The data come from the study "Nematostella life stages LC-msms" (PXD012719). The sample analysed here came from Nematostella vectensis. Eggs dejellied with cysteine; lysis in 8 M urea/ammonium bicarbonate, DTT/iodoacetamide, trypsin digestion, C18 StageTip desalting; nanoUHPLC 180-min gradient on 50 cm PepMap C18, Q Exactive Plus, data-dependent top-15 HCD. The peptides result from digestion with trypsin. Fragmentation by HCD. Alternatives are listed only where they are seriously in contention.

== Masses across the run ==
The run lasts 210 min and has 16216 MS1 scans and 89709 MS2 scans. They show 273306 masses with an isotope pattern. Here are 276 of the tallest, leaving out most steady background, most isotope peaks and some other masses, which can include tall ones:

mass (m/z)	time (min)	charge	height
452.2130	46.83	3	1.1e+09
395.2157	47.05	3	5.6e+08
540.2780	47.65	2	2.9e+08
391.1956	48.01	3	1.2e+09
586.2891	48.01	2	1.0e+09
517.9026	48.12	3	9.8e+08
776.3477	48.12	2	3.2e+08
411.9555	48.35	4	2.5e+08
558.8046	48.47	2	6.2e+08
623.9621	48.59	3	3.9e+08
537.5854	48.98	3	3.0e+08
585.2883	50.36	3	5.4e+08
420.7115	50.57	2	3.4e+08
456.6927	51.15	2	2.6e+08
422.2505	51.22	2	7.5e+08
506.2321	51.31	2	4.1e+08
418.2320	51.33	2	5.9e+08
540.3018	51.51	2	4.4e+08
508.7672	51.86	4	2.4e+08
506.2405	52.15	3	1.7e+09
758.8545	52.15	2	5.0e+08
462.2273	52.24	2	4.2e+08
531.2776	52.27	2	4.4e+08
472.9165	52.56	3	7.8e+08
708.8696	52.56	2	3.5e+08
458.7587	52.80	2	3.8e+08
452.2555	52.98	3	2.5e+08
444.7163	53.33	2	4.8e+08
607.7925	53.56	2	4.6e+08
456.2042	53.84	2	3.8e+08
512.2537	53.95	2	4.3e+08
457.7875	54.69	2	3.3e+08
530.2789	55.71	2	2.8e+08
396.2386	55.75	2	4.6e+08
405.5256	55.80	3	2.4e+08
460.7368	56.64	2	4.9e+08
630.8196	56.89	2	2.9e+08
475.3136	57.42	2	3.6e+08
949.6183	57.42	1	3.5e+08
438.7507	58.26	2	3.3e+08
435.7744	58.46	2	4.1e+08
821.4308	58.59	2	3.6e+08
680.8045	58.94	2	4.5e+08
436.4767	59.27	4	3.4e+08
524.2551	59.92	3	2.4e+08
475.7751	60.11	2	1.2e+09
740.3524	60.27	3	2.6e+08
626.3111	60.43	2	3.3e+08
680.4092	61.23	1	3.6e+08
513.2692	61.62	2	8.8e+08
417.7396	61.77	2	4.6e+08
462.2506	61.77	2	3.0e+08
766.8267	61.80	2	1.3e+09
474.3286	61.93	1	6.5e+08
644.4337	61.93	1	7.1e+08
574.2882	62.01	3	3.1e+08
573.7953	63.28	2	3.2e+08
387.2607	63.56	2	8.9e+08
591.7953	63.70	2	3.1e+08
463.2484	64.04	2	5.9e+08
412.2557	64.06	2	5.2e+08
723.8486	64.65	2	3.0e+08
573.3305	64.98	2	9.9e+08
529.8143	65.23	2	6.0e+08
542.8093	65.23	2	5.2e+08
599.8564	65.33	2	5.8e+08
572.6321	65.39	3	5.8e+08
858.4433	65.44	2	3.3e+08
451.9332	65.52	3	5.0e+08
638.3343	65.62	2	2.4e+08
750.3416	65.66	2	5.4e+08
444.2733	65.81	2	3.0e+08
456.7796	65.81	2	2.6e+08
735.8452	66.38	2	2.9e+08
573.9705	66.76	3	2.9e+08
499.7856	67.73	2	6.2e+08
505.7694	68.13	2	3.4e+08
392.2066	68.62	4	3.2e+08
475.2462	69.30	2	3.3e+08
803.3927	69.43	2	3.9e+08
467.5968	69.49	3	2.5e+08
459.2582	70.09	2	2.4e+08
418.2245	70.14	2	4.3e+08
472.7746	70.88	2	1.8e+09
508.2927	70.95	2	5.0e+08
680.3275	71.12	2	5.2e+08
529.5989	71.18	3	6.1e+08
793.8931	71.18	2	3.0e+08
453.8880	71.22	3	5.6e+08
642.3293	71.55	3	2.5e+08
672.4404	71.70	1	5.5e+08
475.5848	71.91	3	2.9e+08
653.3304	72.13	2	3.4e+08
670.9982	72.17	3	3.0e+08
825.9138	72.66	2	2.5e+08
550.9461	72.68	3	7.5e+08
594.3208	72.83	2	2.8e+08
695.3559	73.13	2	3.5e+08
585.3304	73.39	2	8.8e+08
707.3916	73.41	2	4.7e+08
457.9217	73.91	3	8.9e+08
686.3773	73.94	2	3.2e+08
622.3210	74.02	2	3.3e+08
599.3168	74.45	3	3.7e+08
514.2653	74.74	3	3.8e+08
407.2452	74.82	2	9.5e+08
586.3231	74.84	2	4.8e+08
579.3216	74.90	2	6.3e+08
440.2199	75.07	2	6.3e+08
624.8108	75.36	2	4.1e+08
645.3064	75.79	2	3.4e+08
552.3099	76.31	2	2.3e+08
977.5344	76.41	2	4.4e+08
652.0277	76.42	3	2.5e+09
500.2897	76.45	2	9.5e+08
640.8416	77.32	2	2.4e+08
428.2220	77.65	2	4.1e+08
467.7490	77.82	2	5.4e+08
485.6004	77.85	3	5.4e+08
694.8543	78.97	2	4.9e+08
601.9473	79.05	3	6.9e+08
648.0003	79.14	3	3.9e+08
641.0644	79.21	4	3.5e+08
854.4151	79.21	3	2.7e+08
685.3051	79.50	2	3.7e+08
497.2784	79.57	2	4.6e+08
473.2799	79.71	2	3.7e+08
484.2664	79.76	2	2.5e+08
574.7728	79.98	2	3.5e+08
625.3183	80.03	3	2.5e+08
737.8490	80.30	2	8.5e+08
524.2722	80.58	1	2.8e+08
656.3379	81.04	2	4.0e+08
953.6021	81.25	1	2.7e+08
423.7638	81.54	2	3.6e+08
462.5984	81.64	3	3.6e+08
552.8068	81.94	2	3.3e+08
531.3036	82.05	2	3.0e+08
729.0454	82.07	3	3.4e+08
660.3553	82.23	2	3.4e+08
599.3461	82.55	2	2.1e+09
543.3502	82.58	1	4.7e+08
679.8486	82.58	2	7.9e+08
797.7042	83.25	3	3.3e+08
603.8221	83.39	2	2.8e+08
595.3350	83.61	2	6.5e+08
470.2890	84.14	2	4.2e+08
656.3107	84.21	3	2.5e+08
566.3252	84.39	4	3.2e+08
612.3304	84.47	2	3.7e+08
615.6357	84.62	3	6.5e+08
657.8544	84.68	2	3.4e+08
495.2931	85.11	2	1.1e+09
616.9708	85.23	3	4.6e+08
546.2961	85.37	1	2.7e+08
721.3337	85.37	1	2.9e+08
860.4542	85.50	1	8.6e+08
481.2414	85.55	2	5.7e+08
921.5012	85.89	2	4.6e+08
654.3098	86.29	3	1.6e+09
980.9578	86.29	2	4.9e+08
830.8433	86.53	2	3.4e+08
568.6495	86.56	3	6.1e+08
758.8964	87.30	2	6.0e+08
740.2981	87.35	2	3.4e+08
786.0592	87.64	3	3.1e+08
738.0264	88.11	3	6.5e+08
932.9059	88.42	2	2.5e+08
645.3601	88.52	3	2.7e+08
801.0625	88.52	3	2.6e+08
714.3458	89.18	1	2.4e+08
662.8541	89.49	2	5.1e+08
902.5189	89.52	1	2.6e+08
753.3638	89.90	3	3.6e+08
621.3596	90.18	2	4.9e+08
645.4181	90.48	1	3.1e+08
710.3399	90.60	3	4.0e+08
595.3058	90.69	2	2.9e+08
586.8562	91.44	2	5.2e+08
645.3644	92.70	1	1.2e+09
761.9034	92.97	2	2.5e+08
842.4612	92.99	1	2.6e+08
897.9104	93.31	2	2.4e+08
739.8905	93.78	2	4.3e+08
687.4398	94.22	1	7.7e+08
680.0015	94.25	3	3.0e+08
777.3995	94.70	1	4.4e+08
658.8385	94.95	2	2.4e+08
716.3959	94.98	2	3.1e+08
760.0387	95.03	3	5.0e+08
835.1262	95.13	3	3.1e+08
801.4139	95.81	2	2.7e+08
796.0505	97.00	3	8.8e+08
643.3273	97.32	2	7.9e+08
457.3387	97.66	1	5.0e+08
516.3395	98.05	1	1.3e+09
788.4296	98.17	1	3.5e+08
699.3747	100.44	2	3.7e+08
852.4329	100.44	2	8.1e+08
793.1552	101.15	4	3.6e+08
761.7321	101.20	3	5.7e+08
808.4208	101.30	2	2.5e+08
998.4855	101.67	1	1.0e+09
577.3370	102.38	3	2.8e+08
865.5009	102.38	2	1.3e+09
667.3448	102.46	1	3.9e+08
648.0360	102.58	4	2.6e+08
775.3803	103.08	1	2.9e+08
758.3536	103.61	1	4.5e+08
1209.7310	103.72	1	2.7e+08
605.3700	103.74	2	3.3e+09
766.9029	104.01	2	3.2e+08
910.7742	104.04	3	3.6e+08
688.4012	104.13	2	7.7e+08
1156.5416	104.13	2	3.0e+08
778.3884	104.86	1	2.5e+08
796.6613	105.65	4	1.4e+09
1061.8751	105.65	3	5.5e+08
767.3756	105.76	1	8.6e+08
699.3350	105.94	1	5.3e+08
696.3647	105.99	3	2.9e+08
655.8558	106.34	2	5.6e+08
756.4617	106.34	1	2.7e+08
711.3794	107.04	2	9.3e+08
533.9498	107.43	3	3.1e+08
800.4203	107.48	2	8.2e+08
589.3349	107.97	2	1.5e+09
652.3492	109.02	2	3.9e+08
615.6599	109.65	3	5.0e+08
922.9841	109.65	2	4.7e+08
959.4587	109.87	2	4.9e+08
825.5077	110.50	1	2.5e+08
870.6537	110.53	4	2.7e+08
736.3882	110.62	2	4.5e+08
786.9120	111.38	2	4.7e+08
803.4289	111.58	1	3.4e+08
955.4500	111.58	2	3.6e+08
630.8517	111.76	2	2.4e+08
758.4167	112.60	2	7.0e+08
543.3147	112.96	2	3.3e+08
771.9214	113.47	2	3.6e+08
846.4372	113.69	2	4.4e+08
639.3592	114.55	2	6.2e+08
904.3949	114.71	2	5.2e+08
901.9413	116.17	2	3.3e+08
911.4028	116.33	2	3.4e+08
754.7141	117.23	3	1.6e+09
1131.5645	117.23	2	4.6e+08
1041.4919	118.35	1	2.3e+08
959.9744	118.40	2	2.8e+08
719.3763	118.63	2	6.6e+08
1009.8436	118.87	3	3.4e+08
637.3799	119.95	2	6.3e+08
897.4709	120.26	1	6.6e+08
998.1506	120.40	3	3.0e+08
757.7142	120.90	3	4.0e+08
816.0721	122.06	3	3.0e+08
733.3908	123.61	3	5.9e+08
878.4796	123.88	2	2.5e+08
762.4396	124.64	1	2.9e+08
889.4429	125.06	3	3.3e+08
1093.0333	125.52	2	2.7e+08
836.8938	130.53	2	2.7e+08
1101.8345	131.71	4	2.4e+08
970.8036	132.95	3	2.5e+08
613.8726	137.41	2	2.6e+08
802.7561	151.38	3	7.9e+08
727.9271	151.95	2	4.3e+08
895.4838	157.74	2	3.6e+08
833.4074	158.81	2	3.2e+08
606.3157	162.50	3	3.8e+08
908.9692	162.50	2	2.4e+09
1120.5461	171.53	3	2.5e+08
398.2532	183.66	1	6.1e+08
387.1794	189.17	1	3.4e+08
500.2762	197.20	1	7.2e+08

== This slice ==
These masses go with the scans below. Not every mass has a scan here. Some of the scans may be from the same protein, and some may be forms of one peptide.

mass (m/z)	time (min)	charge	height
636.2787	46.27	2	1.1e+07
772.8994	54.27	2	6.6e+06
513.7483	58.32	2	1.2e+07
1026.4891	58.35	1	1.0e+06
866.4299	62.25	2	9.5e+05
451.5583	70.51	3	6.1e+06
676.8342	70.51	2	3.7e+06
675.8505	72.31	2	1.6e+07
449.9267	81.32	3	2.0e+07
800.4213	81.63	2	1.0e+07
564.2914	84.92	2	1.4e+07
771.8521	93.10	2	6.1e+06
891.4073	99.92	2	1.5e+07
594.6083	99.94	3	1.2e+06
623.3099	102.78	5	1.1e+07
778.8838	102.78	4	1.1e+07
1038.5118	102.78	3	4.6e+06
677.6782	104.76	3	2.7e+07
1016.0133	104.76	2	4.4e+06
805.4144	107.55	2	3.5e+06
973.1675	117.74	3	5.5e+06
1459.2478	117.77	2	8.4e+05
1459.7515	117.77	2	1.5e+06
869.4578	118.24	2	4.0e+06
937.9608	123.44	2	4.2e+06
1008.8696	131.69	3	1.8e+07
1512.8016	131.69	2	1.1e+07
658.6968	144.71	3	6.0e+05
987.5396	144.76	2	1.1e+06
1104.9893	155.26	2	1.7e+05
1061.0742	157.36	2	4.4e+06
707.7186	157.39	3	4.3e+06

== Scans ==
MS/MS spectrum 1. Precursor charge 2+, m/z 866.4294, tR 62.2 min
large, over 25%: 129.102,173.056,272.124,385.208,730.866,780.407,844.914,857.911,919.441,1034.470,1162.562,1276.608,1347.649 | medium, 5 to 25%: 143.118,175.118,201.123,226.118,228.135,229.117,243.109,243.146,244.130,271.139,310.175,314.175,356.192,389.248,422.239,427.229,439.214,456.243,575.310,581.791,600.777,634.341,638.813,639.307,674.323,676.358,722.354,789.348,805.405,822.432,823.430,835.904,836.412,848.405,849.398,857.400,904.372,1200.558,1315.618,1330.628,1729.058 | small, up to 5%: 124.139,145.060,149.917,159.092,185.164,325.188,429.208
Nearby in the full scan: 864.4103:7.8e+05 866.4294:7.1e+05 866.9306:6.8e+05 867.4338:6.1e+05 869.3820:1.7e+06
Peak identities: {"175.118": "y1 +R", "389.248": "y3 +TI", "575.310": "y5 +GE", "676.358": "y6 +T", "805.405": "y7 +E", "919.441": "y8 +N", "1034.470": "y9 +D", "1162.562": "y10 +K", "581.791": "y10++", "1276.608": "y11 +N", "638.813": "y11++", "1347.649": "y12 +A", "674.323": "y12++", "730.866": "y13++ +L", "780.407": "y14++ +V", "173.056": "b1 +(carb)-E", "272.124": "b2 +V", "385.208": "b3 +L", "456.243": "b4 +A", "1330.628": "y12-NH3", "722.354": "y13-NH3++", "145.060": "a1", "244.130": "a2", "857.911": "parent-NH3++", "243.146": "int. NK", "429.208": "int. ANKD"}
Top hit: (carb)-EVLANKDNETGETIR
Chance of being right: 90%

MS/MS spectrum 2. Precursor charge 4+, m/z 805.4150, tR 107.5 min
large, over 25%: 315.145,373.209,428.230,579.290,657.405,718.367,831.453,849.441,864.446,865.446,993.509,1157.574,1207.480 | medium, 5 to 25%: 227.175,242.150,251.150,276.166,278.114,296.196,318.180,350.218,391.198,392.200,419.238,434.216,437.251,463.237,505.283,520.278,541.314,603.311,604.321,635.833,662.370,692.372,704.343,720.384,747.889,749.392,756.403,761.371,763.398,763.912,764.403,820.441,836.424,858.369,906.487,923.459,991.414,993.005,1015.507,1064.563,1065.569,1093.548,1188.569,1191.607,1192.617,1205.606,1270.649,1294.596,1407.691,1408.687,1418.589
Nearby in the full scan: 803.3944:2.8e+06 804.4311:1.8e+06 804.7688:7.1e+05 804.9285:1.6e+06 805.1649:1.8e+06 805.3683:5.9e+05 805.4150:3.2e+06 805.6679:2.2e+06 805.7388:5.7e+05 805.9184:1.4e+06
Peak identities: {"657.405": "y6", "1157.574": "y10", "579.290": "y10++", "1270.649": "y11 +I", "635.833": "y11++", "692.372": "y12++ +L", "756.403": "y13++ +Q", "849.441": "y14++ +W", "604.321": "y15+++ +I", "1191.607": "y20++", "251.150": "b2 +HL", "350.218": "b3 +V", "437.251": "b4 +S", "662.370": "b6 +PQ", "749.392": "b7 +S", "836.424": "b8 +S", "923.459": "b9 +S", "1294.596": "b12 +QQD", "1407.691": "b13 +I", "704.343": "b13++", "747.889": "y13-NH3++", "419.238": "b4-H2O", "428.230": "int. IWQ", "541.314": "int. IIWQ", "1408.687": "b13 isotope"}
Top hit: HLVSPQSSSQQDIIWQLIPC(cam)QDPLKGSR with an M+1 precursor
Chance of being right: 99%

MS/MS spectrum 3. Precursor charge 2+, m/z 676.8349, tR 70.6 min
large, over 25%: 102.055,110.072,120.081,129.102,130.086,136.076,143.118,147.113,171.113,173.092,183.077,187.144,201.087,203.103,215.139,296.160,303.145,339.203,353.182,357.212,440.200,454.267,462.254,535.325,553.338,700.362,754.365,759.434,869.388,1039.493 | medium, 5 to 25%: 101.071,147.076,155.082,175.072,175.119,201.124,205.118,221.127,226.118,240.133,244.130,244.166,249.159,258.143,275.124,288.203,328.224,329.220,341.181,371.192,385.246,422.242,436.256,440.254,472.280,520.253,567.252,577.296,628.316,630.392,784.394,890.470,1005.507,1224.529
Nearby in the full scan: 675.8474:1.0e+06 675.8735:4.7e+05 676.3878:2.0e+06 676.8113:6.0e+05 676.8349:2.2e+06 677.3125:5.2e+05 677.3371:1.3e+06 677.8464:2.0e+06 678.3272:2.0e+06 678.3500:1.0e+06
Peak identities: {"303.145": "y2 +HF", "440.200": "y3 +H", "754.365": "y6 +SNI", "869.388": "y7 +D", "1039.493": "y9 +GI", "520.253": "y9++", "201.087": "b2 +EA", "371.192": "b4 +LG", "183.077": "b2-H2O", "296.160": "b3-H2O", "353.182": "b4-H2O", "102.055": "a1", "173.092": "a2", "110.072": "immonium H", "120.081": "immonium F"}
Top hit: EALGIDSNIHHF
Chance of being right: 99%

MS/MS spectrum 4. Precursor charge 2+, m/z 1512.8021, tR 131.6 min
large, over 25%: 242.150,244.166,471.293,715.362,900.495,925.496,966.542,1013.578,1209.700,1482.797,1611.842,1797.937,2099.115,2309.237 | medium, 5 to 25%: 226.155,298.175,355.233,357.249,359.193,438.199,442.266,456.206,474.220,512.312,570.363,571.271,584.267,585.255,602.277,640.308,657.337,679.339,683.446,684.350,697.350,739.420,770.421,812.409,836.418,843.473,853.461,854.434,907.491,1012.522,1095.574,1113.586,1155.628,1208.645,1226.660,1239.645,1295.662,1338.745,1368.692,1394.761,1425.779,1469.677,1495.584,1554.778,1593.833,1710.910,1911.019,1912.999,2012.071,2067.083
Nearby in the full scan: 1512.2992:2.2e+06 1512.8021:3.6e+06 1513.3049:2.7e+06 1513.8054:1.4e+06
Peak identities: {"244.166": "y2 +PK", "357.249": "y3 +I", "471.293": "y4 +N", "570.363": "y5 +V", "683.446": "y6 +L", "843.473": "y7 +C(cam)", "900.495": "y8 +G", "1013.578": "y9 +L", "1209.700": "y11 +PV", "1338.745": "y12 +E", "1425.779": "y13 +S", "1482.797": "y14 +G", "1611.842": "y15 +E", "1710.910": "y16 +V", "1797.937": "y17 +S", "1911.019": "y18 +L", "2012.071": "y19 +T", "2099.115": "y20 +S", "2309.237": "y22 +PI", "242.150": "b2 +LQ", "355.233": "b3 +I", "442.266": "b4 +S", "715.362": "b7 +GSE", "812.409": "b8 +P", "925.496": "b9 +I", "1012.522": "b10 +S", "1113.586": "b11 +T", "1226.660": "b12 +L", "226.155": "y2-H2O", "1593.833": "y15-H2O", "697.350": "b7-H2O", "907.491": "b9-H2O", "1095.574": "b11-H2O", "1208.645": "b12-H2O", "1394.761": "b14-H2O", "298.175": "int. PIS"}
Top hit: LQISGSEPISTLSVEGSEPVLGC(cam)LVNIPK with an M+1 precursor
Chance of being right: 99%

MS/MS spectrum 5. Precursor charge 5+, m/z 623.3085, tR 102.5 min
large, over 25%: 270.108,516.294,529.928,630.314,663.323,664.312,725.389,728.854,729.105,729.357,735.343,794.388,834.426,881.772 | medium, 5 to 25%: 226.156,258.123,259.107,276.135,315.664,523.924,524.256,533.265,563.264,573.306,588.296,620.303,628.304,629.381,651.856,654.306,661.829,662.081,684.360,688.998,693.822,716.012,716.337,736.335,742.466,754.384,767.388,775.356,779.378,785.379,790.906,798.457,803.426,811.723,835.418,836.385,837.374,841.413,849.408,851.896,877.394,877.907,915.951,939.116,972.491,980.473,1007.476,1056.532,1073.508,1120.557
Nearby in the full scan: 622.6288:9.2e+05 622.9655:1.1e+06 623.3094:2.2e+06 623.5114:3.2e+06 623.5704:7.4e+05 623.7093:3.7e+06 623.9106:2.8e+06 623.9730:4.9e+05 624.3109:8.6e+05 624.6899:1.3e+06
Peak identities: {"563.264": "y4", "664.312": "y5 +T", "735.343": "y6 +A", "794.388": "y13++", "529.928": "y13+++", "851.896": "y14++ +D", "915.951": "y15++ +K", "980.473": "y16++ +E", "1073.508": "y17++ +W", "716.012": "y17+++", "811.723": "y20+++ +SSL", "849.408": "y21+++ +L", "881.772": "y22+++ +P", "939.116": "y24+++ +GD", "767.388": "b8", "620.303": "y10-NH3++", "693.822": "y11-NH3++", "785.379": "y13-H2O++", "754.384": "b14-H2O++", "270.108": "int. PGD"}
Top hit: VTPGDPLSSLWEKDPSFRDHLATC(cam)LDR
Chance of being right: 99%

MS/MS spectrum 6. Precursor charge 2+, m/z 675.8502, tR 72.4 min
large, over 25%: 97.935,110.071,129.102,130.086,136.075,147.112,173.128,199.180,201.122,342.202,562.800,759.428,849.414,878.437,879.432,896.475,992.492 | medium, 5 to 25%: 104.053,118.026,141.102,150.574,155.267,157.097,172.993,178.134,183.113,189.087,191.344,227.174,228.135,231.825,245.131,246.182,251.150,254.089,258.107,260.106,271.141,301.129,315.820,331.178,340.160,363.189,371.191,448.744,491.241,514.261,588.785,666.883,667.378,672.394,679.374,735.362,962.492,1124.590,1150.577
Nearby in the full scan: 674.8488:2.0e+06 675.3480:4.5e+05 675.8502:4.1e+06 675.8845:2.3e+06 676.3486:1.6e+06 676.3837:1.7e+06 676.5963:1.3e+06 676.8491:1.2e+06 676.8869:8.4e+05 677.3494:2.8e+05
Peak identities: {"147.112": "y1 +K", "363.189": "y3 +SE", "491.241": "y4 +Q", "735.362": "y6 +ML", "849.414": "y7 +N", "962.492": "y8 +L", "1150.577": "y10 +ST", "201.122": "b2 +LS", "129.102": "y1-H2O", "130.086": "y1-NH3", "183.113": "b2-H2O", "371.191": "b4-H2O", "173.128": "a2", "104.053": "immonium M"}
Top hit: LSSTLNMLQSEK
Chance of being right: 99%

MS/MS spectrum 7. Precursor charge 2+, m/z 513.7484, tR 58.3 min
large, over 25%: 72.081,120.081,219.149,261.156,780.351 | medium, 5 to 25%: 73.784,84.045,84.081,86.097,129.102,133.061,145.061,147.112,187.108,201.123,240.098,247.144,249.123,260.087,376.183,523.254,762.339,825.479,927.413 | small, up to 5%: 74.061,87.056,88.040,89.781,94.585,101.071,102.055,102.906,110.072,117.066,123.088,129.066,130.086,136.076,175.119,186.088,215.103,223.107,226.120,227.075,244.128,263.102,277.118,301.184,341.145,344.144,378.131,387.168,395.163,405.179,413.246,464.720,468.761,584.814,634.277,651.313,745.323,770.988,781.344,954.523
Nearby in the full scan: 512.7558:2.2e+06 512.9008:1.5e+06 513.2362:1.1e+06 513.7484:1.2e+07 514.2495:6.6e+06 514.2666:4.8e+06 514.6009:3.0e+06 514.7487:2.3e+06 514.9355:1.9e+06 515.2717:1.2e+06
Peak identities: {"147.112": "y1 +K", "261.156": "y2 +N", "523.254": "y4 +FD", "780.351": "y6 +EQ", "927.413": "y7 +F", "247.144": "b2 +VF", "376.183": "b3 +E", "651.313": "b5 +QF", "129.102": "y1-H2O", "130.086": "y1-NH3", "244.128": "y2-NH3", "762.339": "y6-H2O", "219.149": "a2", "249.123": "int. FE-CO", "263.102": "int. FD", "277.118": "int. FE", "387.168": "int. FEQ-H2O", "405.179": "int. FEQ", "72.081": "immonium V", "84.045": "immonium E-H2O", "84.081": "immonium K-NH3", "87.056": "immonium N", "88.040": "immonium D", "101.071": "immonium Q", "102.055": "immonium E", "120.081": "immonium F"}
Top hit: VFEQFDNK
Chance of being right: 99%

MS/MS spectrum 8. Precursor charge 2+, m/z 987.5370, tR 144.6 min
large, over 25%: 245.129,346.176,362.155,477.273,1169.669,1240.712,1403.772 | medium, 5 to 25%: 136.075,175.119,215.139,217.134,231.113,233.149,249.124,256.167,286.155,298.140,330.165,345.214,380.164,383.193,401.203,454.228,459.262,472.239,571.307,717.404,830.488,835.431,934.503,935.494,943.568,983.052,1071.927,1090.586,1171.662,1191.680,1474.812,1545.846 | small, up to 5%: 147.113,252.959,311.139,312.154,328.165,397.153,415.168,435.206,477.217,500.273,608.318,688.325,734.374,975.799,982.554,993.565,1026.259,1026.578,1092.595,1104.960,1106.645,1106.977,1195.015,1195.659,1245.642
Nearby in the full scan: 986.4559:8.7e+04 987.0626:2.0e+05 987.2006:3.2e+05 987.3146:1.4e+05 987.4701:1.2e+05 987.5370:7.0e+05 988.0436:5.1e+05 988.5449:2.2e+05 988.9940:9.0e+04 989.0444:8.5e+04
Peak identities: {"175.119": "y1 +R", "717.404": "y6", "830.488": "y7 +L", "943.568": "y8 +I", "1169.669": "y10 +PE", "1240.712": "y11 +A", "1403.772": "y12 +Y", "1474.812": "y13 +A", "1545.846": "y14 +A", "500.273": "b5", "571.307": "b6 +A", "734.374": "b7 +Y", "298.140": "b3-H2O", "256.167": "int. LAA", "312.154": "int. SEL-H2O", "330.165": "int. SEL", "401.203": "int. SELA", "136.075": "immonium Y"}
Top hit: VSELAAYAPEILGQIMLR
Chance of being right: 99%

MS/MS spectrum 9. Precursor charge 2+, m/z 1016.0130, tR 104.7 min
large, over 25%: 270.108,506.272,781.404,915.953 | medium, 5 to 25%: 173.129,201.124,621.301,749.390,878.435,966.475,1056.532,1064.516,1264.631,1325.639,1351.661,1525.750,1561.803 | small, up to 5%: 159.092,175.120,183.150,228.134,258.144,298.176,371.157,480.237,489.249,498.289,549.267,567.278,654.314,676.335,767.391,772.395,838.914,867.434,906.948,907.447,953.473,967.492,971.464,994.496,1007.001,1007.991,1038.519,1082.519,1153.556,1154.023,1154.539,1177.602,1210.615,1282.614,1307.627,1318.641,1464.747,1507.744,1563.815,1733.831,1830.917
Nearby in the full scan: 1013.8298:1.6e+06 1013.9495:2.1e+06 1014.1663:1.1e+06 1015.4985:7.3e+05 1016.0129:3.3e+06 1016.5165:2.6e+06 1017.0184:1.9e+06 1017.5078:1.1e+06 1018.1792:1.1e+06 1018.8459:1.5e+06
Peak identities: {"175.120": "y1 +R", "506.272": "y4 +PSF", "621.301": "y5 +D", "749.390": "y6 +K", "878.435": "y7 +E", "1064.516": "y8 +W", "1177.602": "y9 +L", "1264.631": "y10 +S", "1351.661": "y11 +S", "676.335": "y11++", "1464.747": "y12 +L", "1561.803": "y13 +P", "781.404": "y13++", "838.914": "y14++ +D", "1733.831": "y15 +G", "867.434": "y15++", "1830.917": "y16 +P", "915.953": "y16++", "966.475": "y17++ +T", "201.124": "b2 +VT", "298.176": "b3 +P", "567.278": "b6 +GDP", "767.391": "b8 +LS", "1282.614": "b12", "1525.750": "b14 +KD", "489.249": "y4-NH3", "772.395": "y13-H2O++", "906.948": "y16-H2O++", "907.447": "y16-NH3++", "549.267": "b6-H2O", "1507.744": "b14-H2O", "173.129": "a2", "1007.001": "parent-H2O++", "258.144": "int. EK", "270.108": "int. PGD", "371.157": "int. TPGD", "498.289": "int. PLSSL", "159.092": "immonium W"}
Top hit: VTPGDPLSSLWEKDPSFR
Chance of being right: 99%

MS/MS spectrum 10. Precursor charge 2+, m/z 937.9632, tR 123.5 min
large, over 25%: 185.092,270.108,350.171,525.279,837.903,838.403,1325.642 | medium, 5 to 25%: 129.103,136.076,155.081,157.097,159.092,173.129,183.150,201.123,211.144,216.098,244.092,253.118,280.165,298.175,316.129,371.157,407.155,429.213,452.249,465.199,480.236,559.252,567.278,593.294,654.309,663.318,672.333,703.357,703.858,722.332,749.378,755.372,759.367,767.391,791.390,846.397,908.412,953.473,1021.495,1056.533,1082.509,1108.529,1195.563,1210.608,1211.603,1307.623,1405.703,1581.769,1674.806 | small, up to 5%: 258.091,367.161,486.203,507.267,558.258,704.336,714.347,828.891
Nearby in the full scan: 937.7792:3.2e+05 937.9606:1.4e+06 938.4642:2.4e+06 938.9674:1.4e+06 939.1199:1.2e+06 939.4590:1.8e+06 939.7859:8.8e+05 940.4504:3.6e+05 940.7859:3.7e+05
Against scan 9, this peptide measures about 156.10 Da lighter. Shared peaks include scan 9's b2, b3, b6 and b8. Shifted by that mass: that scan's y4 to 350.171 (y3 here), y5 to 465.199 (y4 here), y6 to 593.294 (y5 here), y7 to 722.332 (y6 here), y8 to 908.412 (y7 here).
Peak identities: {"253.118": "y2 +SF", "350.171": "y3 +P", "465.199": "y4 +D", "593.294": "y5 +K", "722.332": "y6 +E", "908.412": "y7 +W", "1021.495": "y8 +L", "1108.529": "y9 +S", "1195.563": "y10 +S", "1405.703": "y12 +PL", "703.357": "y12++", "1674.806": "y15 +PGD", "837.903": "y15++", "201.123": "b2 +VT", "298.175": "b3 +P", "567.278": "b6 +GDP", "767.391": "b8 +LS", "828.891": "y15-H2O++", "280.165": "b3-H2O", "749.378": "b8-H2O", "173.129": "a2", "270.108": "int. PGD", "367.161": "int. PGDP", "371.157": "int. TPGD", "429.213": "int. LWE", "559.252": "int. WEKD", "159.092": "immonium W", "703.858": "y12++ isotope", "838.403": "y15++ isotope"}
Top hit: VTPGDPLSSLWEKDPSF
Chance of being right: 99%

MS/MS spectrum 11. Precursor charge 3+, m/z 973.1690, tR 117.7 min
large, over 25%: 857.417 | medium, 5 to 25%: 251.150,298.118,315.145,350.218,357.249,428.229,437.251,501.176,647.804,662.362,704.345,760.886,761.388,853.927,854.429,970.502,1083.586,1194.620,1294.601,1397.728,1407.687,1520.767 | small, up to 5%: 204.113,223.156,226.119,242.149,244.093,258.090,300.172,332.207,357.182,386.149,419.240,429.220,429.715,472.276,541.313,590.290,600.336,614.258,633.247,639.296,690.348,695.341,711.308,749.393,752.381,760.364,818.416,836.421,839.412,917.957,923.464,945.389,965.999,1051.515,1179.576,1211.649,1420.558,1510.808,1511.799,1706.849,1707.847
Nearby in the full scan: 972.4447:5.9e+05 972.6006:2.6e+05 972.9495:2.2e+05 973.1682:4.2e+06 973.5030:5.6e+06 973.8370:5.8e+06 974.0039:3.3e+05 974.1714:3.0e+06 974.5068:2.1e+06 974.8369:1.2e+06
Peak identities: {"357.249": "y3 +PLK", "472.276": "y4 +D", "600.336": "y5 +Q", "760.364": "y6 +C(cam)", "857.417": "y7 +P", "970.502": "y8 +I", "1083.586": "y9 +L", "1211.649": "y10 +Q", "1397.728": "y11 +W", "1510.808": "y12 +I", "251.150": "b2 +HL", "350.218": "b3 +V", "437.251": "b4 +S", "662.362": "b6 +PQ", "749.393": "b7 +S", "836.421": "b8 +S", "923.464": "b9 +S", "1051.515": "b10 +Q", "1179.576": "b11 +Q", "590.290": "b11++", "1294.601": "b12 +D", "647.804": "b12++", "1407.687": "b13 +I", "704.345": "b13++", "1520.767": "b14 +I", "760.886": "b14++", "1706.849": "b15 +W", "853.927": "b15++", "917.957": "b16++ +Q", "839.412": "y7-H2O", "1194.620": "y10-NH3", "332.207": "b3-H2O", "419.240": "b4-H2O", "818.416": "b8-H2O", "639.296": "b12-NH3++", "695.341": "b13-H2O++", "752.381": "b14-NH3++", "223.156": "a2", "226.119": "int. PQ", "242.149": "int. QL", "244.093": "int. QD", "258.090": "int. PC(cam)", "300.172": "int. IW", "315.145": "int. WQ", "386.149": "int. PC(cam)Q", "428.229": "int. IWQ", "501.176": "int. PC(cam)QD", "541.313": "int. IIWQ", "711.308": "int. PC(cam)QDPL", "761.388": "b14++ isotope", "854.429": "b15++ isotope", "1511.799": "y12 isotope", "1707.847": "b15 isotope"}
Top hit: HLVSPQSSSQQDIIWQLIPC(cam)QDPLK
Chance of being right: 99%

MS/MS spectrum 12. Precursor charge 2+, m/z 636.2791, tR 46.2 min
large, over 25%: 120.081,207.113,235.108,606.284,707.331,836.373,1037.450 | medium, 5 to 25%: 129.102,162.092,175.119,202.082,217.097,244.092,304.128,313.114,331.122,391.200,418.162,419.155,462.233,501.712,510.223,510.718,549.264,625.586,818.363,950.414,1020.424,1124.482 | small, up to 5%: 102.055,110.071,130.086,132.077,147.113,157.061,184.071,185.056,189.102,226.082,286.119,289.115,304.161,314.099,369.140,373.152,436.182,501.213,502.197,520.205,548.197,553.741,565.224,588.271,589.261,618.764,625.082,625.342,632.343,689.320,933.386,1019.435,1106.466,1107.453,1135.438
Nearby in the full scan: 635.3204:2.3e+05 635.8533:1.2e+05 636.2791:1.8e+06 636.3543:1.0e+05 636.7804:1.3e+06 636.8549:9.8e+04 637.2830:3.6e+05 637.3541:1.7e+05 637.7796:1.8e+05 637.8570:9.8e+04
Peak identities: {"175.119": "y1 +R", "304.161": "y2 +E", "462.233": "y4 +AS", "549.264": "y5 +S", "606.284": "y6 +G", "707.331": "y7 +T", "836.373": "y8 +E", "950.414": "y9 +N", "1037.450": "y10 +S", "1124.482": "y11 +S", "235.108": "b2 +FS", "436.182": "b4 +SN", "565.224": "b5 +E", "588.271": "y6-H2O", "589.261": "y6-NH3", "689.320": "y7-H2O", "818.363": "y8-H2O", "933.386": "y9-NH3", "1019.435": "y10-H2O", "1020.424": "y10-NH3", "510.223": "y10-H2O++", "510.718": "y10-NH3++", "1106.466": "y11-H2O", "1107.453": "y11-NH3", "553.741": "y11-H2O++", "217.097": "b2-H2O", "304.128": "b3-H2O", "419.155": "b4-NH3", "548.197": "b5-NH3", "207.113": "a2", "184.071": "int. SN-H2O", "202.082": "int. SN", "226.082": "int. NE-H2O", "244.092": "int. NE", "289.115": "int. SSN", "313.114": "int. SNE-H2O", "331.122": "int. SNE", "102.055": "immonium E", "120.081": "immonium F"}
Top hit: FSSNETGSASER
Chance of being right: 99%

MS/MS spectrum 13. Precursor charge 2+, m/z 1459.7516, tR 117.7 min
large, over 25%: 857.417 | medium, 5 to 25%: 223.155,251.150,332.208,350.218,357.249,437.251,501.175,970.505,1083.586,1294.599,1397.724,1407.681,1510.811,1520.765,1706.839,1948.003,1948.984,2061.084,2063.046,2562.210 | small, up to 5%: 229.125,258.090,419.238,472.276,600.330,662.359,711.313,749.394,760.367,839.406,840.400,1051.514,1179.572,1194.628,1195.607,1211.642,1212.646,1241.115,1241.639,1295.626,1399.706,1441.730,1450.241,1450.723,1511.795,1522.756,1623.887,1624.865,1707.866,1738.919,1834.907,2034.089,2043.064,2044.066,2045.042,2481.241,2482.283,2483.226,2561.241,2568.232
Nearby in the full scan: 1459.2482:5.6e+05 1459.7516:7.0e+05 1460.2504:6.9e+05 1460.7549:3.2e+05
Peak identities: {"357.249": "y3 +PLK", "472.276": "y4 +D", "600.330": "y5 +Q", "760.367": "y6 +C(cam)", "857.417": "y7 +P", "970.505": "y8 +I", "1083.586": "y9 +L", "1211.642": "y10 +Q", "1397.724": "y11 +W", "1510.811": "y12 +I", "1623.887": "y13 +I", "1738.919": "y14 +D", "2481.241": "y21", "1241.115": "y21++", "251.150": "b2 +HL", "350.218": "b3 +V", "437.251": "b4 +S", "662.359": "b6 +PQ", "749.394": "b7 +S", "1051.514": "b10 +SSQ", "1179.572": "b11 +Q", "1294.599": "b12 +D", "1407.681": "b13 +I", "1520.765": "b14 +I", "1706.839": "b15 +W", "1834.907": "b16 +Q", "1948.003": "b17 +L", "2061.084": "b18 +I", "2561.241": "b22", "839.406": "y7-H2O", "1194.628": "y10-NH3", "332.208": "b3-H2O", "419.238": "b4-H2O", "2043.064": "b18-H2O", "223.155": "a2", "1450.241": "parent-H2O++", "1450.723": "parent-NH3++", "258.090": "int. PC(cam)", "501.175": "int. PC(cam)QD", "711.313": "int. PC(cam)QDPL", "1212.646": "y10 isotope", "2044.066": "b18-H2O isotope"}
Top hit: HLVSPQSSSQQDIIWQLIPC(cam)QDPLK with an M+1 precursor
Chance of being right: 99%

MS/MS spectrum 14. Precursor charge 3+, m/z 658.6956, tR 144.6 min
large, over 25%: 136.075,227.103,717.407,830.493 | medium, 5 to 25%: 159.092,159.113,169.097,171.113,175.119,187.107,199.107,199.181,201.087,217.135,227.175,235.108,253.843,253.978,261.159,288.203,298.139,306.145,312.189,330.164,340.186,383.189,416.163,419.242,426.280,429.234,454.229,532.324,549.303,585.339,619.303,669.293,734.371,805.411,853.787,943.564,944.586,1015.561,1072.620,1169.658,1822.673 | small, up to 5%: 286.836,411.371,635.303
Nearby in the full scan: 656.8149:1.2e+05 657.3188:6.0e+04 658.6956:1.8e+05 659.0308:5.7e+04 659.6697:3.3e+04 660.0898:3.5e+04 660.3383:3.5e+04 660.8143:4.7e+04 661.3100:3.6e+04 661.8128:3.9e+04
Same neutral mass as scan 8, at another charge and at about the same time. Recurring here: scan 8's b7, y1, y6, y7, y8 and y10.
Peak identities: {"175.119": "y1 +R", "288.203": "y2 +L", "419.242": "y3 +M", "532.324": "y4 +I", "717.407": "y6 +GQ", "830.493": "y7 +L", "943.564": "y8 +I", "1072.620": "y9 +E", "1169.658": "y10 +P", "585.339": "y10++", "187.107": "b2 +VS", "429.234": "b4 +EL", "734.371": "b7 +AAY", "805.411": "b8 +A", "169.097": "b2-H2O", "298.139": "b3-H2O", "159.113": "a2", "171.113": "int. LG", "199.107": "int. PE-CO", "199.181": "int. IL-CO", "227.103": "int. PE", "227.175": "int. IL", "235.108": "int. AY", "306.145": "int. AAY", "330.164": "int. SEL", "340.186": "int. PEI", "136.075": "immonium Y"}
Top hit: VSELAAYAPEILGQIMLR
Chance of being right: 99%

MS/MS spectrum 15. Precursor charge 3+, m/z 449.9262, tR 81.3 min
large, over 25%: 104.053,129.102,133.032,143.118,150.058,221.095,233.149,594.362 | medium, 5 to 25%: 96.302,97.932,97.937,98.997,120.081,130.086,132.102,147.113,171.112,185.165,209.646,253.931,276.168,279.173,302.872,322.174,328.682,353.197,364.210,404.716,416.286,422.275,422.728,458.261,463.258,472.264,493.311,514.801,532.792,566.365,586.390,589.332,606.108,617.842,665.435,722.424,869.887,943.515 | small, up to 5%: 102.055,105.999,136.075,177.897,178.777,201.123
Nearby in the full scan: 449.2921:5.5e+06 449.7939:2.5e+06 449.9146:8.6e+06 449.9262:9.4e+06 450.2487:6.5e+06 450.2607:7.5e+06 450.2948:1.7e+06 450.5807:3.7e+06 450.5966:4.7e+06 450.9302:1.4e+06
Peak identities: {"147.113": "y1 +K", "422.275": "y3 +FK", "493.311": "y4 +A", "594.362": "y5 +T", "722.424": "y6 +Q", "532.792": "y9++ +DNL", "589.332": "y10++ +L", "617.842": "y11++ +G", "171.112": "b2 +LG", "129.102": "y1-H2O", "130.086": "y1-NH3", "353.197": "y6-NH3++", "143.118": "a2", "120.081": "immonium F"}
Top hit: LGLDNLQTAFKK
Chance of being right: 99%

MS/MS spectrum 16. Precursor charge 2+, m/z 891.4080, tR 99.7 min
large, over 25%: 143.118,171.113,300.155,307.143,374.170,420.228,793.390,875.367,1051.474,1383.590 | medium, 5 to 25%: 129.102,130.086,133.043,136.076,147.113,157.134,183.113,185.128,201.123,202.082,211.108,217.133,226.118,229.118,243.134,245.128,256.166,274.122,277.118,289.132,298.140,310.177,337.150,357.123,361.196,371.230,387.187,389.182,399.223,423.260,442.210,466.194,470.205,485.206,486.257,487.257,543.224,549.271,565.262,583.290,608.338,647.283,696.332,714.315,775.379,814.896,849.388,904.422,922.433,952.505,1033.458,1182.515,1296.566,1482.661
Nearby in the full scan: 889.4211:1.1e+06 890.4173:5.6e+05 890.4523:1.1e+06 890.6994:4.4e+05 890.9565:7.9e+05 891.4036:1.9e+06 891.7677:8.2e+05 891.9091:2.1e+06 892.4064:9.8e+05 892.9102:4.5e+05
Peak identities: {"147.113": "y1 +K", "307.143": "y2 +C(cam)", "420.228": "y3 +I", "549.271": "y4 +E", "696.332": "y5 +F", "793.390": "y6 +P", "922.433": "y7 +E", "1051.474": "y8 +E", "1182.515": "y9 +M", "1296.566": "y10 +N", "1383.590": "y11 +S", "1482.661": "y12 +V", "171.113": "b2 +GI", "300.155": "b3 +E", "399.223": "b4 +V", "486.257": "b5 +S", "129.102": "y1-H2O", "130.086": "y1-NH3", "289.132": "y2-H2O", "775.379": "y6-H2O", "904.422": "y7-H2O", "1033.458": "y8-H2O", "714.315": "b7-NH3", "143.118": "a2", "371.230": "a4", "201.123": "int. EV-CO", "202.082": "int. SN", "211.108": "int. EV-H2O", "217.133": "int. PF-CO", "229.118": "int. EV", "243.134": "int. IE", "245.128": "int. PF", "274.122": "int. IC(cam)", "277.118": "int. FE", "374.170": "int. EPF", "487.257": "int. PFEI", "647.283": "int. PFEIC(cam)", "133.043": "immonium C(cam)"}
Top hit: GIEVSNMEEPFEIC(cam)K
Chance of being right: 99%

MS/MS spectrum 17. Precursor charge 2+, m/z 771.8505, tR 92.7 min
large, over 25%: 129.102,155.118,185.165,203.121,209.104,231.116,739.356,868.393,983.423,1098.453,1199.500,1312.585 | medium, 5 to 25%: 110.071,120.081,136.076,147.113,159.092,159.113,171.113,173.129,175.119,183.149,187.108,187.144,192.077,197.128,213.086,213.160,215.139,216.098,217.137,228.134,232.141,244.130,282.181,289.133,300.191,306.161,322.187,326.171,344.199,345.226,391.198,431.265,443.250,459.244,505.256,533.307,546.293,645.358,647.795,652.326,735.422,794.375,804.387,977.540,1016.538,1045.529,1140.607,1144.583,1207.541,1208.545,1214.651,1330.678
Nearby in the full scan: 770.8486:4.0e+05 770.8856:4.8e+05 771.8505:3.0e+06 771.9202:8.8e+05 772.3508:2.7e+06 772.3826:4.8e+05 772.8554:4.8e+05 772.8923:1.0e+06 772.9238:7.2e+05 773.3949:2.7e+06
Peak identities: {"175.119": "y1 +R", "232.141": "y2 +G", "345.226": "y3 +L", "505.256": "y4 +C(cam)", "652.326": "y5 +F", "739.356": "y6 +S", "868.393": "y7 +E", "983.423": "y8 +D", "1098.453": "y9 +D", "1199.500": "y10 +T", "1312.585": "y11 +L", "231.116": "b2 +VM", "344.199": "b3 +L", "647.795": "y11-H2O++", "203.121": "a2", "171.113": "int. LG", "187.144": "int. LT-CO", "197.128": "int. LT-H2O", "215.139": "int. LT", "120.081": "immonium F"}
Top hit: VMLTDDESFC(cam)LGR
Chance of being right: 99%

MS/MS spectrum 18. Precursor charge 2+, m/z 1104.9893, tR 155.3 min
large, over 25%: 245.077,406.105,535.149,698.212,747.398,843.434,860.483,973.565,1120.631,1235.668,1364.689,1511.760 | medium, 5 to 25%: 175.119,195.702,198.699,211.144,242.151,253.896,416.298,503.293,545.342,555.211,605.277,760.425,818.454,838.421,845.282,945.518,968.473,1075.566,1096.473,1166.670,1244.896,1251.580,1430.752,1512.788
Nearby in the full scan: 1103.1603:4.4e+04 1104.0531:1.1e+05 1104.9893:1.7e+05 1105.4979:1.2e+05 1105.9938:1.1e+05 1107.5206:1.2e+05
Peak identities: {"416.298": "y3 +LRK", "545.342": "y4 +E", "747.398": "y6 +SD", "860.483": "y7 +I", "973.565": "y8 +I", "1120.631": "y9 +F", "1235.668": "y10 +D", "1364.689": "y11 +E", "1511.760": "y12 +F", "406.105": "b3 +C(pyrocam)FD", "535.149": "b4 +E", "698.212": "b5 +Y", "845.282": "b6 +F", "1096.473": "parent-NH3++", "245.077": "int. DE", "555.211": "int. FDEY"}
Top hit: C(pyrocam)FDEYFEDFIISDELRK
Chance of being right: 70%

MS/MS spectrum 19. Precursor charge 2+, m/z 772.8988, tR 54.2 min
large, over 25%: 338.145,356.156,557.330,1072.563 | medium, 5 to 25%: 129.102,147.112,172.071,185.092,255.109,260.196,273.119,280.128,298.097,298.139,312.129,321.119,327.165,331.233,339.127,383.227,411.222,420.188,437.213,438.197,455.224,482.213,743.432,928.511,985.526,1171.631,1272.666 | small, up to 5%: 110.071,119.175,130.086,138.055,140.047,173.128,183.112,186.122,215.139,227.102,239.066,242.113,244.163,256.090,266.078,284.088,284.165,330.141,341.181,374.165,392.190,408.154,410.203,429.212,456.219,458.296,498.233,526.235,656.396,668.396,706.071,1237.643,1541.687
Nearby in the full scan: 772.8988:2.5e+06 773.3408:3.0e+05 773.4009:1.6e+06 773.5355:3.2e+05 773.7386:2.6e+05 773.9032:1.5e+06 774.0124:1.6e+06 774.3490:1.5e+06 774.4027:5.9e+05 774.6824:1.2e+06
Peak identities: {"147.112": "y1 +K", "260.196": "y2 +I", "331.233": "y3 +A", "557.330": "y5 +PE", "656.396": "y6 +V", "743.432": "y7 +S", "928.511": "y9 +GQ", "985.526": "y10 +G", "1072.563": "y11 +S", "1171.631": "y12 +V", "1272.666": "y13 +T", "172.071": "b2 +NG", "273.119": "b3 +T", "374.165": "b4 +T", "129.102": "y1-H2O", "130.086": "y1-NH3", "255.109": "b3-H2O", "256.090": "b3-NH3", "356.156": "b4-H2O", "455.224": "b5-H2O", "227.102": "int. PE", "280.128": "int. PEA-H2O", "298.139": "int. PEA", "330.141": "int. SGGQ", "411.222": "int. PEAI"}
Top hit: NGTTVSGGQSVPEAIK
Chance of being right: 99%

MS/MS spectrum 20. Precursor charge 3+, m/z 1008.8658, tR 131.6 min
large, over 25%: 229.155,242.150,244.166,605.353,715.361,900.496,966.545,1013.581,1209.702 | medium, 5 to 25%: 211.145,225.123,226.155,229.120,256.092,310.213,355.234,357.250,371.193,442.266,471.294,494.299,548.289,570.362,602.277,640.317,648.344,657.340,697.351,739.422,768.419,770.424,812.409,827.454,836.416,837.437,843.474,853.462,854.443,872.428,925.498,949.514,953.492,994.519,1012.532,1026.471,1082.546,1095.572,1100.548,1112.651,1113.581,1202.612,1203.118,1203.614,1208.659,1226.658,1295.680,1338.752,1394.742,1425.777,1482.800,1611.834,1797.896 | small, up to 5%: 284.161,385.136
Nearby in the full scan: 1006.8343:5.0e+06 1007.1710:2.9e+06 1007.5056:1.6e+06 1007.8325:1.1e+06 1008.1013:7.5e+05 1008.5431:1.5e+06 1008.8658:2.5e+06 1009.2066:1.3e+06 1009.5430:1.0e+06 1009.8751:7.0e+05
Peak identities: {"244.166": "y2 +PK", "357.250": "y3 +I", "471.294": "y4 +N", "570.362": "y5 +V", "843.474": "y7 +C(cam)L", "900.496": "y8 +G", "1013.581": "y9 +L", "1112.651": "y10 +V", "1209.702": "y11 +P", "605.353": "y11++", "1338.752": "y12 +E", "1425.777": "y13 +S", "1482.800": "y14 +G", "1611.834": "y15 +E", "242.150": "b2 +LQ", "355.234": "b3 +I", "442.266": "b4 +S", "715.361": "b7 +GSE", "812.409": "b8 +P", "925.498": "b9 +I", "1012.532": "b10 +S", "1113.581": "b11 +T", "1226.658": "b12 +L", "226.155": "y2-H2O", "225.123": "b2-NH3", "697.351": "b7-H2O", "994.519": "b10-H2O", "1095.572": "b11-H2O", "1208.659": "b12-H2O", "1295.680": "b13-H2O", "1394.742": "b14-H2O", "211.145": "int. PI", "229.120": "int. VE", "310.213": "int. PVL"}
Top hit: LQISGSEPISTLSVEGSEPVLGC(cam)LVNIPK with an M+1 precursor
Chance of being right: 99%

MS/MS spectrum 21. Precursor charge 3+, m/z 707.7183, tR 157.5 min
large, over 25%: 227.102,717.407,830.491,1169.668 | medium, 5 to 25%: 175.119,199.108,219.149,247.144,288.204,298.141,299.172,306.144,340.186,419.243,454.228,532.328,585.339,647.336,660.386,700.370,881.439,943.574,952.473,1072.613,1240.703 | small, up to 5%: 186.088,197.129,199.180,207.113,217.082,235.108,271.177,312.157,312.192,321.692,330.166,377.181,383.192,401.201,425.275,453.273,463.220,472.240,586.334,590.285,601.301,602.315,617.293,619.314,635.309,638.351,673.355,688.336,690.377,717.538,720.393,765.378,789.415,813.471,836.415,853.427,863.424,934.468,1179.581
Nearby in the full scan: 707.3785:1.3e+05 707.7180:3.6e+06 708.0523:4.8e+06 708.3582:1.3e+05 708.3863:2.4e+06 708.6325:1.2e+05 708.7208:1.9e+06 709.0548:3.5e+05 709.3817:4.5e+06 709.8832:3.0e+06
Compared with scan 14, the neutral mass is about 147.07 Da heavier. Recurring here: that scan's y3, y4, y6, y7, y8, y9, y10 and y10++. Moved by the same mass: scan 14's b7 to 881.439 (b8 here), b8 to 952.473 (b9 here).
Peak identities: {"175.119": "y1 +R", "288.204": "y2 +L", "419.243": "y3 +M", "532.328": "y4 +I", "660.386": "y5 +Q", "717.407": "y6 +G", "830.491": "y7 +L", "943.574": "y8 +I", "1072.613": "y9 +E", "1169.668": "y10 +P", "585.339": "y10++", "1240.703": "y11 +A", "247.144": "b2 +FV", "463.220": "b4 +SE", "647.336": "b6 +LA", "881.439": "b8 +AY", "952.473": "b9 +A", "271.177": "y2-NH3", "813.471": "y7-NH3", "700.370": "b7-H2O", "863.424": "b8-H2O", "934.468": "b9-H2O", "219.149": "a2", "186.088": "int. GQ", "199.108": "int. PE-CO", "207.113": "int. AY-CO", "217.082": "int. SE", "227.102": "int. PE", "235.108": "int. AY", "298.141": "int. APE", "299.172": "int. LGQ", "306.144": "int. AAY", "312.157": "int. SEL-H2O", "330.166": "int. SEL", "340.186": "int. PEI", "377.181": "int. AAYA", "401.201": "int. SELA", "453.273": "int. PEIL", "638.351": "int. PEILGQ"}
Top hit: FVSELAAYAPEILGQIMLR
Chance of being right: 99%

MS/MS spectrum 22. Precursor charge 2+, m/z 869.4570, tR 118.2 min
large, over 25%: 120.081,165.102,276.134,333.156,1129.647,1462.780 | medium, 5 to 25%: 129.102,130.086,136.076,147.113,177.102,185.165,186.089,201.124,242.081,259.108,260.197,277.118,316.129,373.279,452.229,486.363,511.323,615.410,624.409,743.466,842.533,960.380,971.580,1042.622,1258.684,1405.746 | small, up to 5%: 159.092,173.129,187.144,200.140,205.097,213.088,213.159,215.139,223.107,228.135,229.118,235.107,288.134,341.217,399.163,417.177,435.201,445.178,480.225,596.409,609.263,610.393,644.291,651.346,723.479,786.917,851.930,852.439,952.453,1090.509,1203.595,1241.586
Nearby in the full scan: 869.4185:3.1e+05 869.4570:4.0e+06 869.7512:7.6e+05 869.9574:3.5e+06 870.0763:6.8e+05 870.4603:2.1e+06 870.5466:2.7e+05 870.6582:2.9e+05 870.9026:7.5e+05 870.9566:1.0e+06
Peak identities: {"147.113": "y1 +K", "260.197": "y2 +L", "373.279": "y3 +L", "486.363": "y4 +L", "615.410": "y5 +E", "743.466": "y6 +Q", "842.533": "y7 +V", "971.580": "y8 +E", "1042.622": "y9 +A", "1129.647": "y10 +S", "1258.684": "y11 +E", "1405.746": "y12 +F", "1462.780": "y13 +G", "276.134": "b2 +FQ", "333.156": "b3 +G", "480.225": "b4 +F", "609.263": "b5 +E", "129.102": "y1-H2O", "130.086": "y1-NH3", "786.917": "y14-H2O++", "259.108": "b2-NH3", "316.129": "b3-NH3", "452.229": "a4", "177.102": "int. GF-CO", "186.089": "int. QG", "200.140": "int. VQ-CO", "201.124": "int. EV-CO", "205.097": "int. GF", "228.135": "int. VQ", "229.118": "int. EV", "277.118": "int. FE", "120.081": "immonium F"}
Top hit: FQGFESAEVQELLLK
Chance of being right: 99%

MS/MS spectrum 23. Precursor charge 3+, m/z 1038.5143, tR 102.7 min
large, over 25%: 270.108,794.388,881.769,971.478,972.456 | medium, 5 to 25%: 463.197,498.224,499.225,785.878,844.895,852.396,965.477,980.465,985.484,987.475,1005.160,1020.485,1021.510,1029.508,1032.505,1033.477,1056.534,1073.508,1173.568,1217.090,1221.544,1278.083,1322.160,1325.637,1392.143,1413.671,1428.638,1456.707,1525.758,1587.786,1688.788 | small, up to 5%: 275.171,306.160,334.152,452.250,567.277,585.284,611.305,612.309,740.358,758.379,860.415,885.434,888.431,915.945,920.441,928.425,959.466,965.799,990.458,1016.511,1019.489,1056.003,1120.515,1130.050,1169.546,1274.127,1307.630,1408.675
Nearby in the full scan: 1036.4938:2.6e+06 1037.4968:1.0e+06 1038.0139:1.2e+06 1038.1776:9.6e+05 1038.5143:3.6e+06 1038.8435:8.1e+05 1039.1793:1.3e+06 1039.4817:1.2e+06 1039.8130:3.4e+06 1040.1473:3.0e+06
Peak identities: {"985.484": "y8", "1587.786": "y13", "794.388": "y13++", "915.945": "y15++ +KD", "980.465": "y16++ +E", "1073.508": "y17++ +W", "1130.050": "y18++ +L", "1173.568": "y19++ +S", "1217.090": "y20++ +S", "1322.160": "y22++ +PL", "1456.707": "y25++ +PGD", "1005.160": "y26+++ +T", "567.277": "b6", "1525.758": "b14", "785.878": "y13-NH3++", "971.478": "y16-H2O++", "920.441": "b17-NH3++", "1056.003": "b19-NH3++", "1032.505": "parent-NH3+++", "270.108": "int. PGD"}
Top hit: VTPGDPLSSLWEKDPSFRDHLATC(cam)LDR with an M+1 precursor
Chance of being right: 90%

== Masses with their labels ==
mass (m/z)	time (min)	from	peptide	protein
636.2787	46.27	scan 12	FSSNETGSASER	Death domain-containing protein (A7RFT1)
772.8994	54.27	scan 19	NGTTVSGGQSVPEAIK	Death domain-containing protein (A7RFT1)
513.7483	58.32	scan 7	VFEQFDNK	Death domain-containing protein (A7RFT1)
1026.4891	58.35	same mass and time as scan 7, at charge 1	VFEQFDNK	Death domain-containing protein (A7RFT1)
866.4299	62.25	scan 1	(carb)-EVLANKDNETGETIR	Stress-70 protein, mitochondrial (A7RLN7)
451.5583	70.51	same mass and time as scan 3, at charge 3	EALGIDSNIHHF	Death domain-containing protein (A7RFT1)
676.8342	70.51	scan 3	EALGIDSNIHHF	Death domain-containing protein (A7RFT1)
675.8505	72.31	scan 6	LSSTLNMLQSEK	v1g240395
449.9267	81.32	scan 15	LGLDNLQTAFKK	Death domain-containing protein (A7RFT1)
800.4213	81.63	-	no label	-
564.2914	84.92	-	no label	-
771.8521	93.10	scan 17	VMLTDDESFC(cam)LGR	Death domain-containing protein (A7RFT1)
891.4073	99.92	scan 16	GIEVSNMEEPFEIC(cam)K	Death domain-containing protein (A7RFT1)
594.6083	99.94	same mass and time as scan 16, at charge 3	GIEVSNMEEPFEIC(cam)K	Death domain-containing protein (A7RFT1)
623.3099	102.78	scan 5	VTPGDPLSSLWEKDPSFRDHLATC(cam)LDR	Death domain-containing protein (A7RFT1)
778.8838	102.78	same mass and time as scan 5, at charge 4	VTPGDPLSSLWEKDPSFRDHLATC(cam)LDR	Death domain-containing protein (A7RFT1)
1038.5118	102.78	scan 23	VTPGDPLSSLWEKDPSFRDHLATC(cam)LDR with an M+1 precursor	Death domain-containing protein (A7RFT1)
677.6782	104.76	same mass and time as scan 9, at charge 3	VTPGDPLSSLWEKDPSFR	Death domain-containing protein (A7RFT1)
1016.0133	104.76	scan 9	VTPGDPLSSLWEKDPSFR	Death domain-containing protein (A7RFT1)
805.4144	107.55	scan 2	HLVSPQSSSQQDIIWQLIPC(cam)QDPLKGSR with an M+1 precursor	Death domain-containing protein (A7RFT1)
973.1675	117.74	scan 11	HLVSPQSSSQQDIIWQLIPC(cam)QDPLK	Death domain-containing protein (A7RFT1)
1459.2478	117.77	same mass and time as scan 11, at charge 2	HLVSPQSSSQQDIIWQLIPC(cam)QDPLK	Death domain-containing protein (A7RFT1)
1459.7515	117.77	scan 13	HLVSPQSSSQQDIIWQLIPC(cam)QDPLK with an M+1 precursor	Death domain-containing protein (A7RFT1)
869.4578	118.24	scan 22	FQGFESAEVQELLLK	Cilia- and flagella-associated protein 300 (A7SQG7)
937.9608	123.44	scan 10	VTPGDPLSSLWEKDPSF	Death domain-containing protein (A7RFT1)
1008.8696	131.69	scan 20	LQISGSEPISTLSVEGSEPVLGC(cam)LVNIPK with an M+1 precursor	Death domain-containing protein (A7RFT1)
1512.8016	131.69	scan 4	LQISGSEPISTLSVEGSEPVLGC(cam)LVNIPK with an M+1 precursor	Death domain-containing protein (A7RFT1)
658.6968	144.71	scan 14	VSELAAYAPEILGQIMLR	Death domain-containing protein (A7RFT1)
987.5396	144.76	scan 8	VSELAAYAPEILGQIMLR	Death domain-containing protein (A7RFT1)
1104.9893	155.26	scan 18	C(pyrocam)FDEYFEDFIISDELRK (uncertain)	Cilia- and flagella-associated protein 300 (A7SQG7), if the peptide is right
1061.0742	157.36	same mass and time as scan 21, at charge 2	FVSELAAYAPEILGQIMLR	Death domain-containing protein (A7RFT1)
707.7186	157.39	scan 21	FVSELAAYAPEILGQIMLR	Death domain-containing protein (A7RFT1)

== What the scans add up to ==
- Scans 2, 3, 4, 5, 7, 8, 9, 10, 11, 12, 13, 14, 15, 16, 17, 19, 20, 21 and 23: 15 peptides of Death domain-containing protein (NEMVEDRAFT_v1g237924, A7RFT1). These scans cover residues 14-42, 49-60, 100-127, 134-148, 170-182, 247-262, 294-320, 348-359, 371-382, 406-424 and 444-451 of its 634 residues.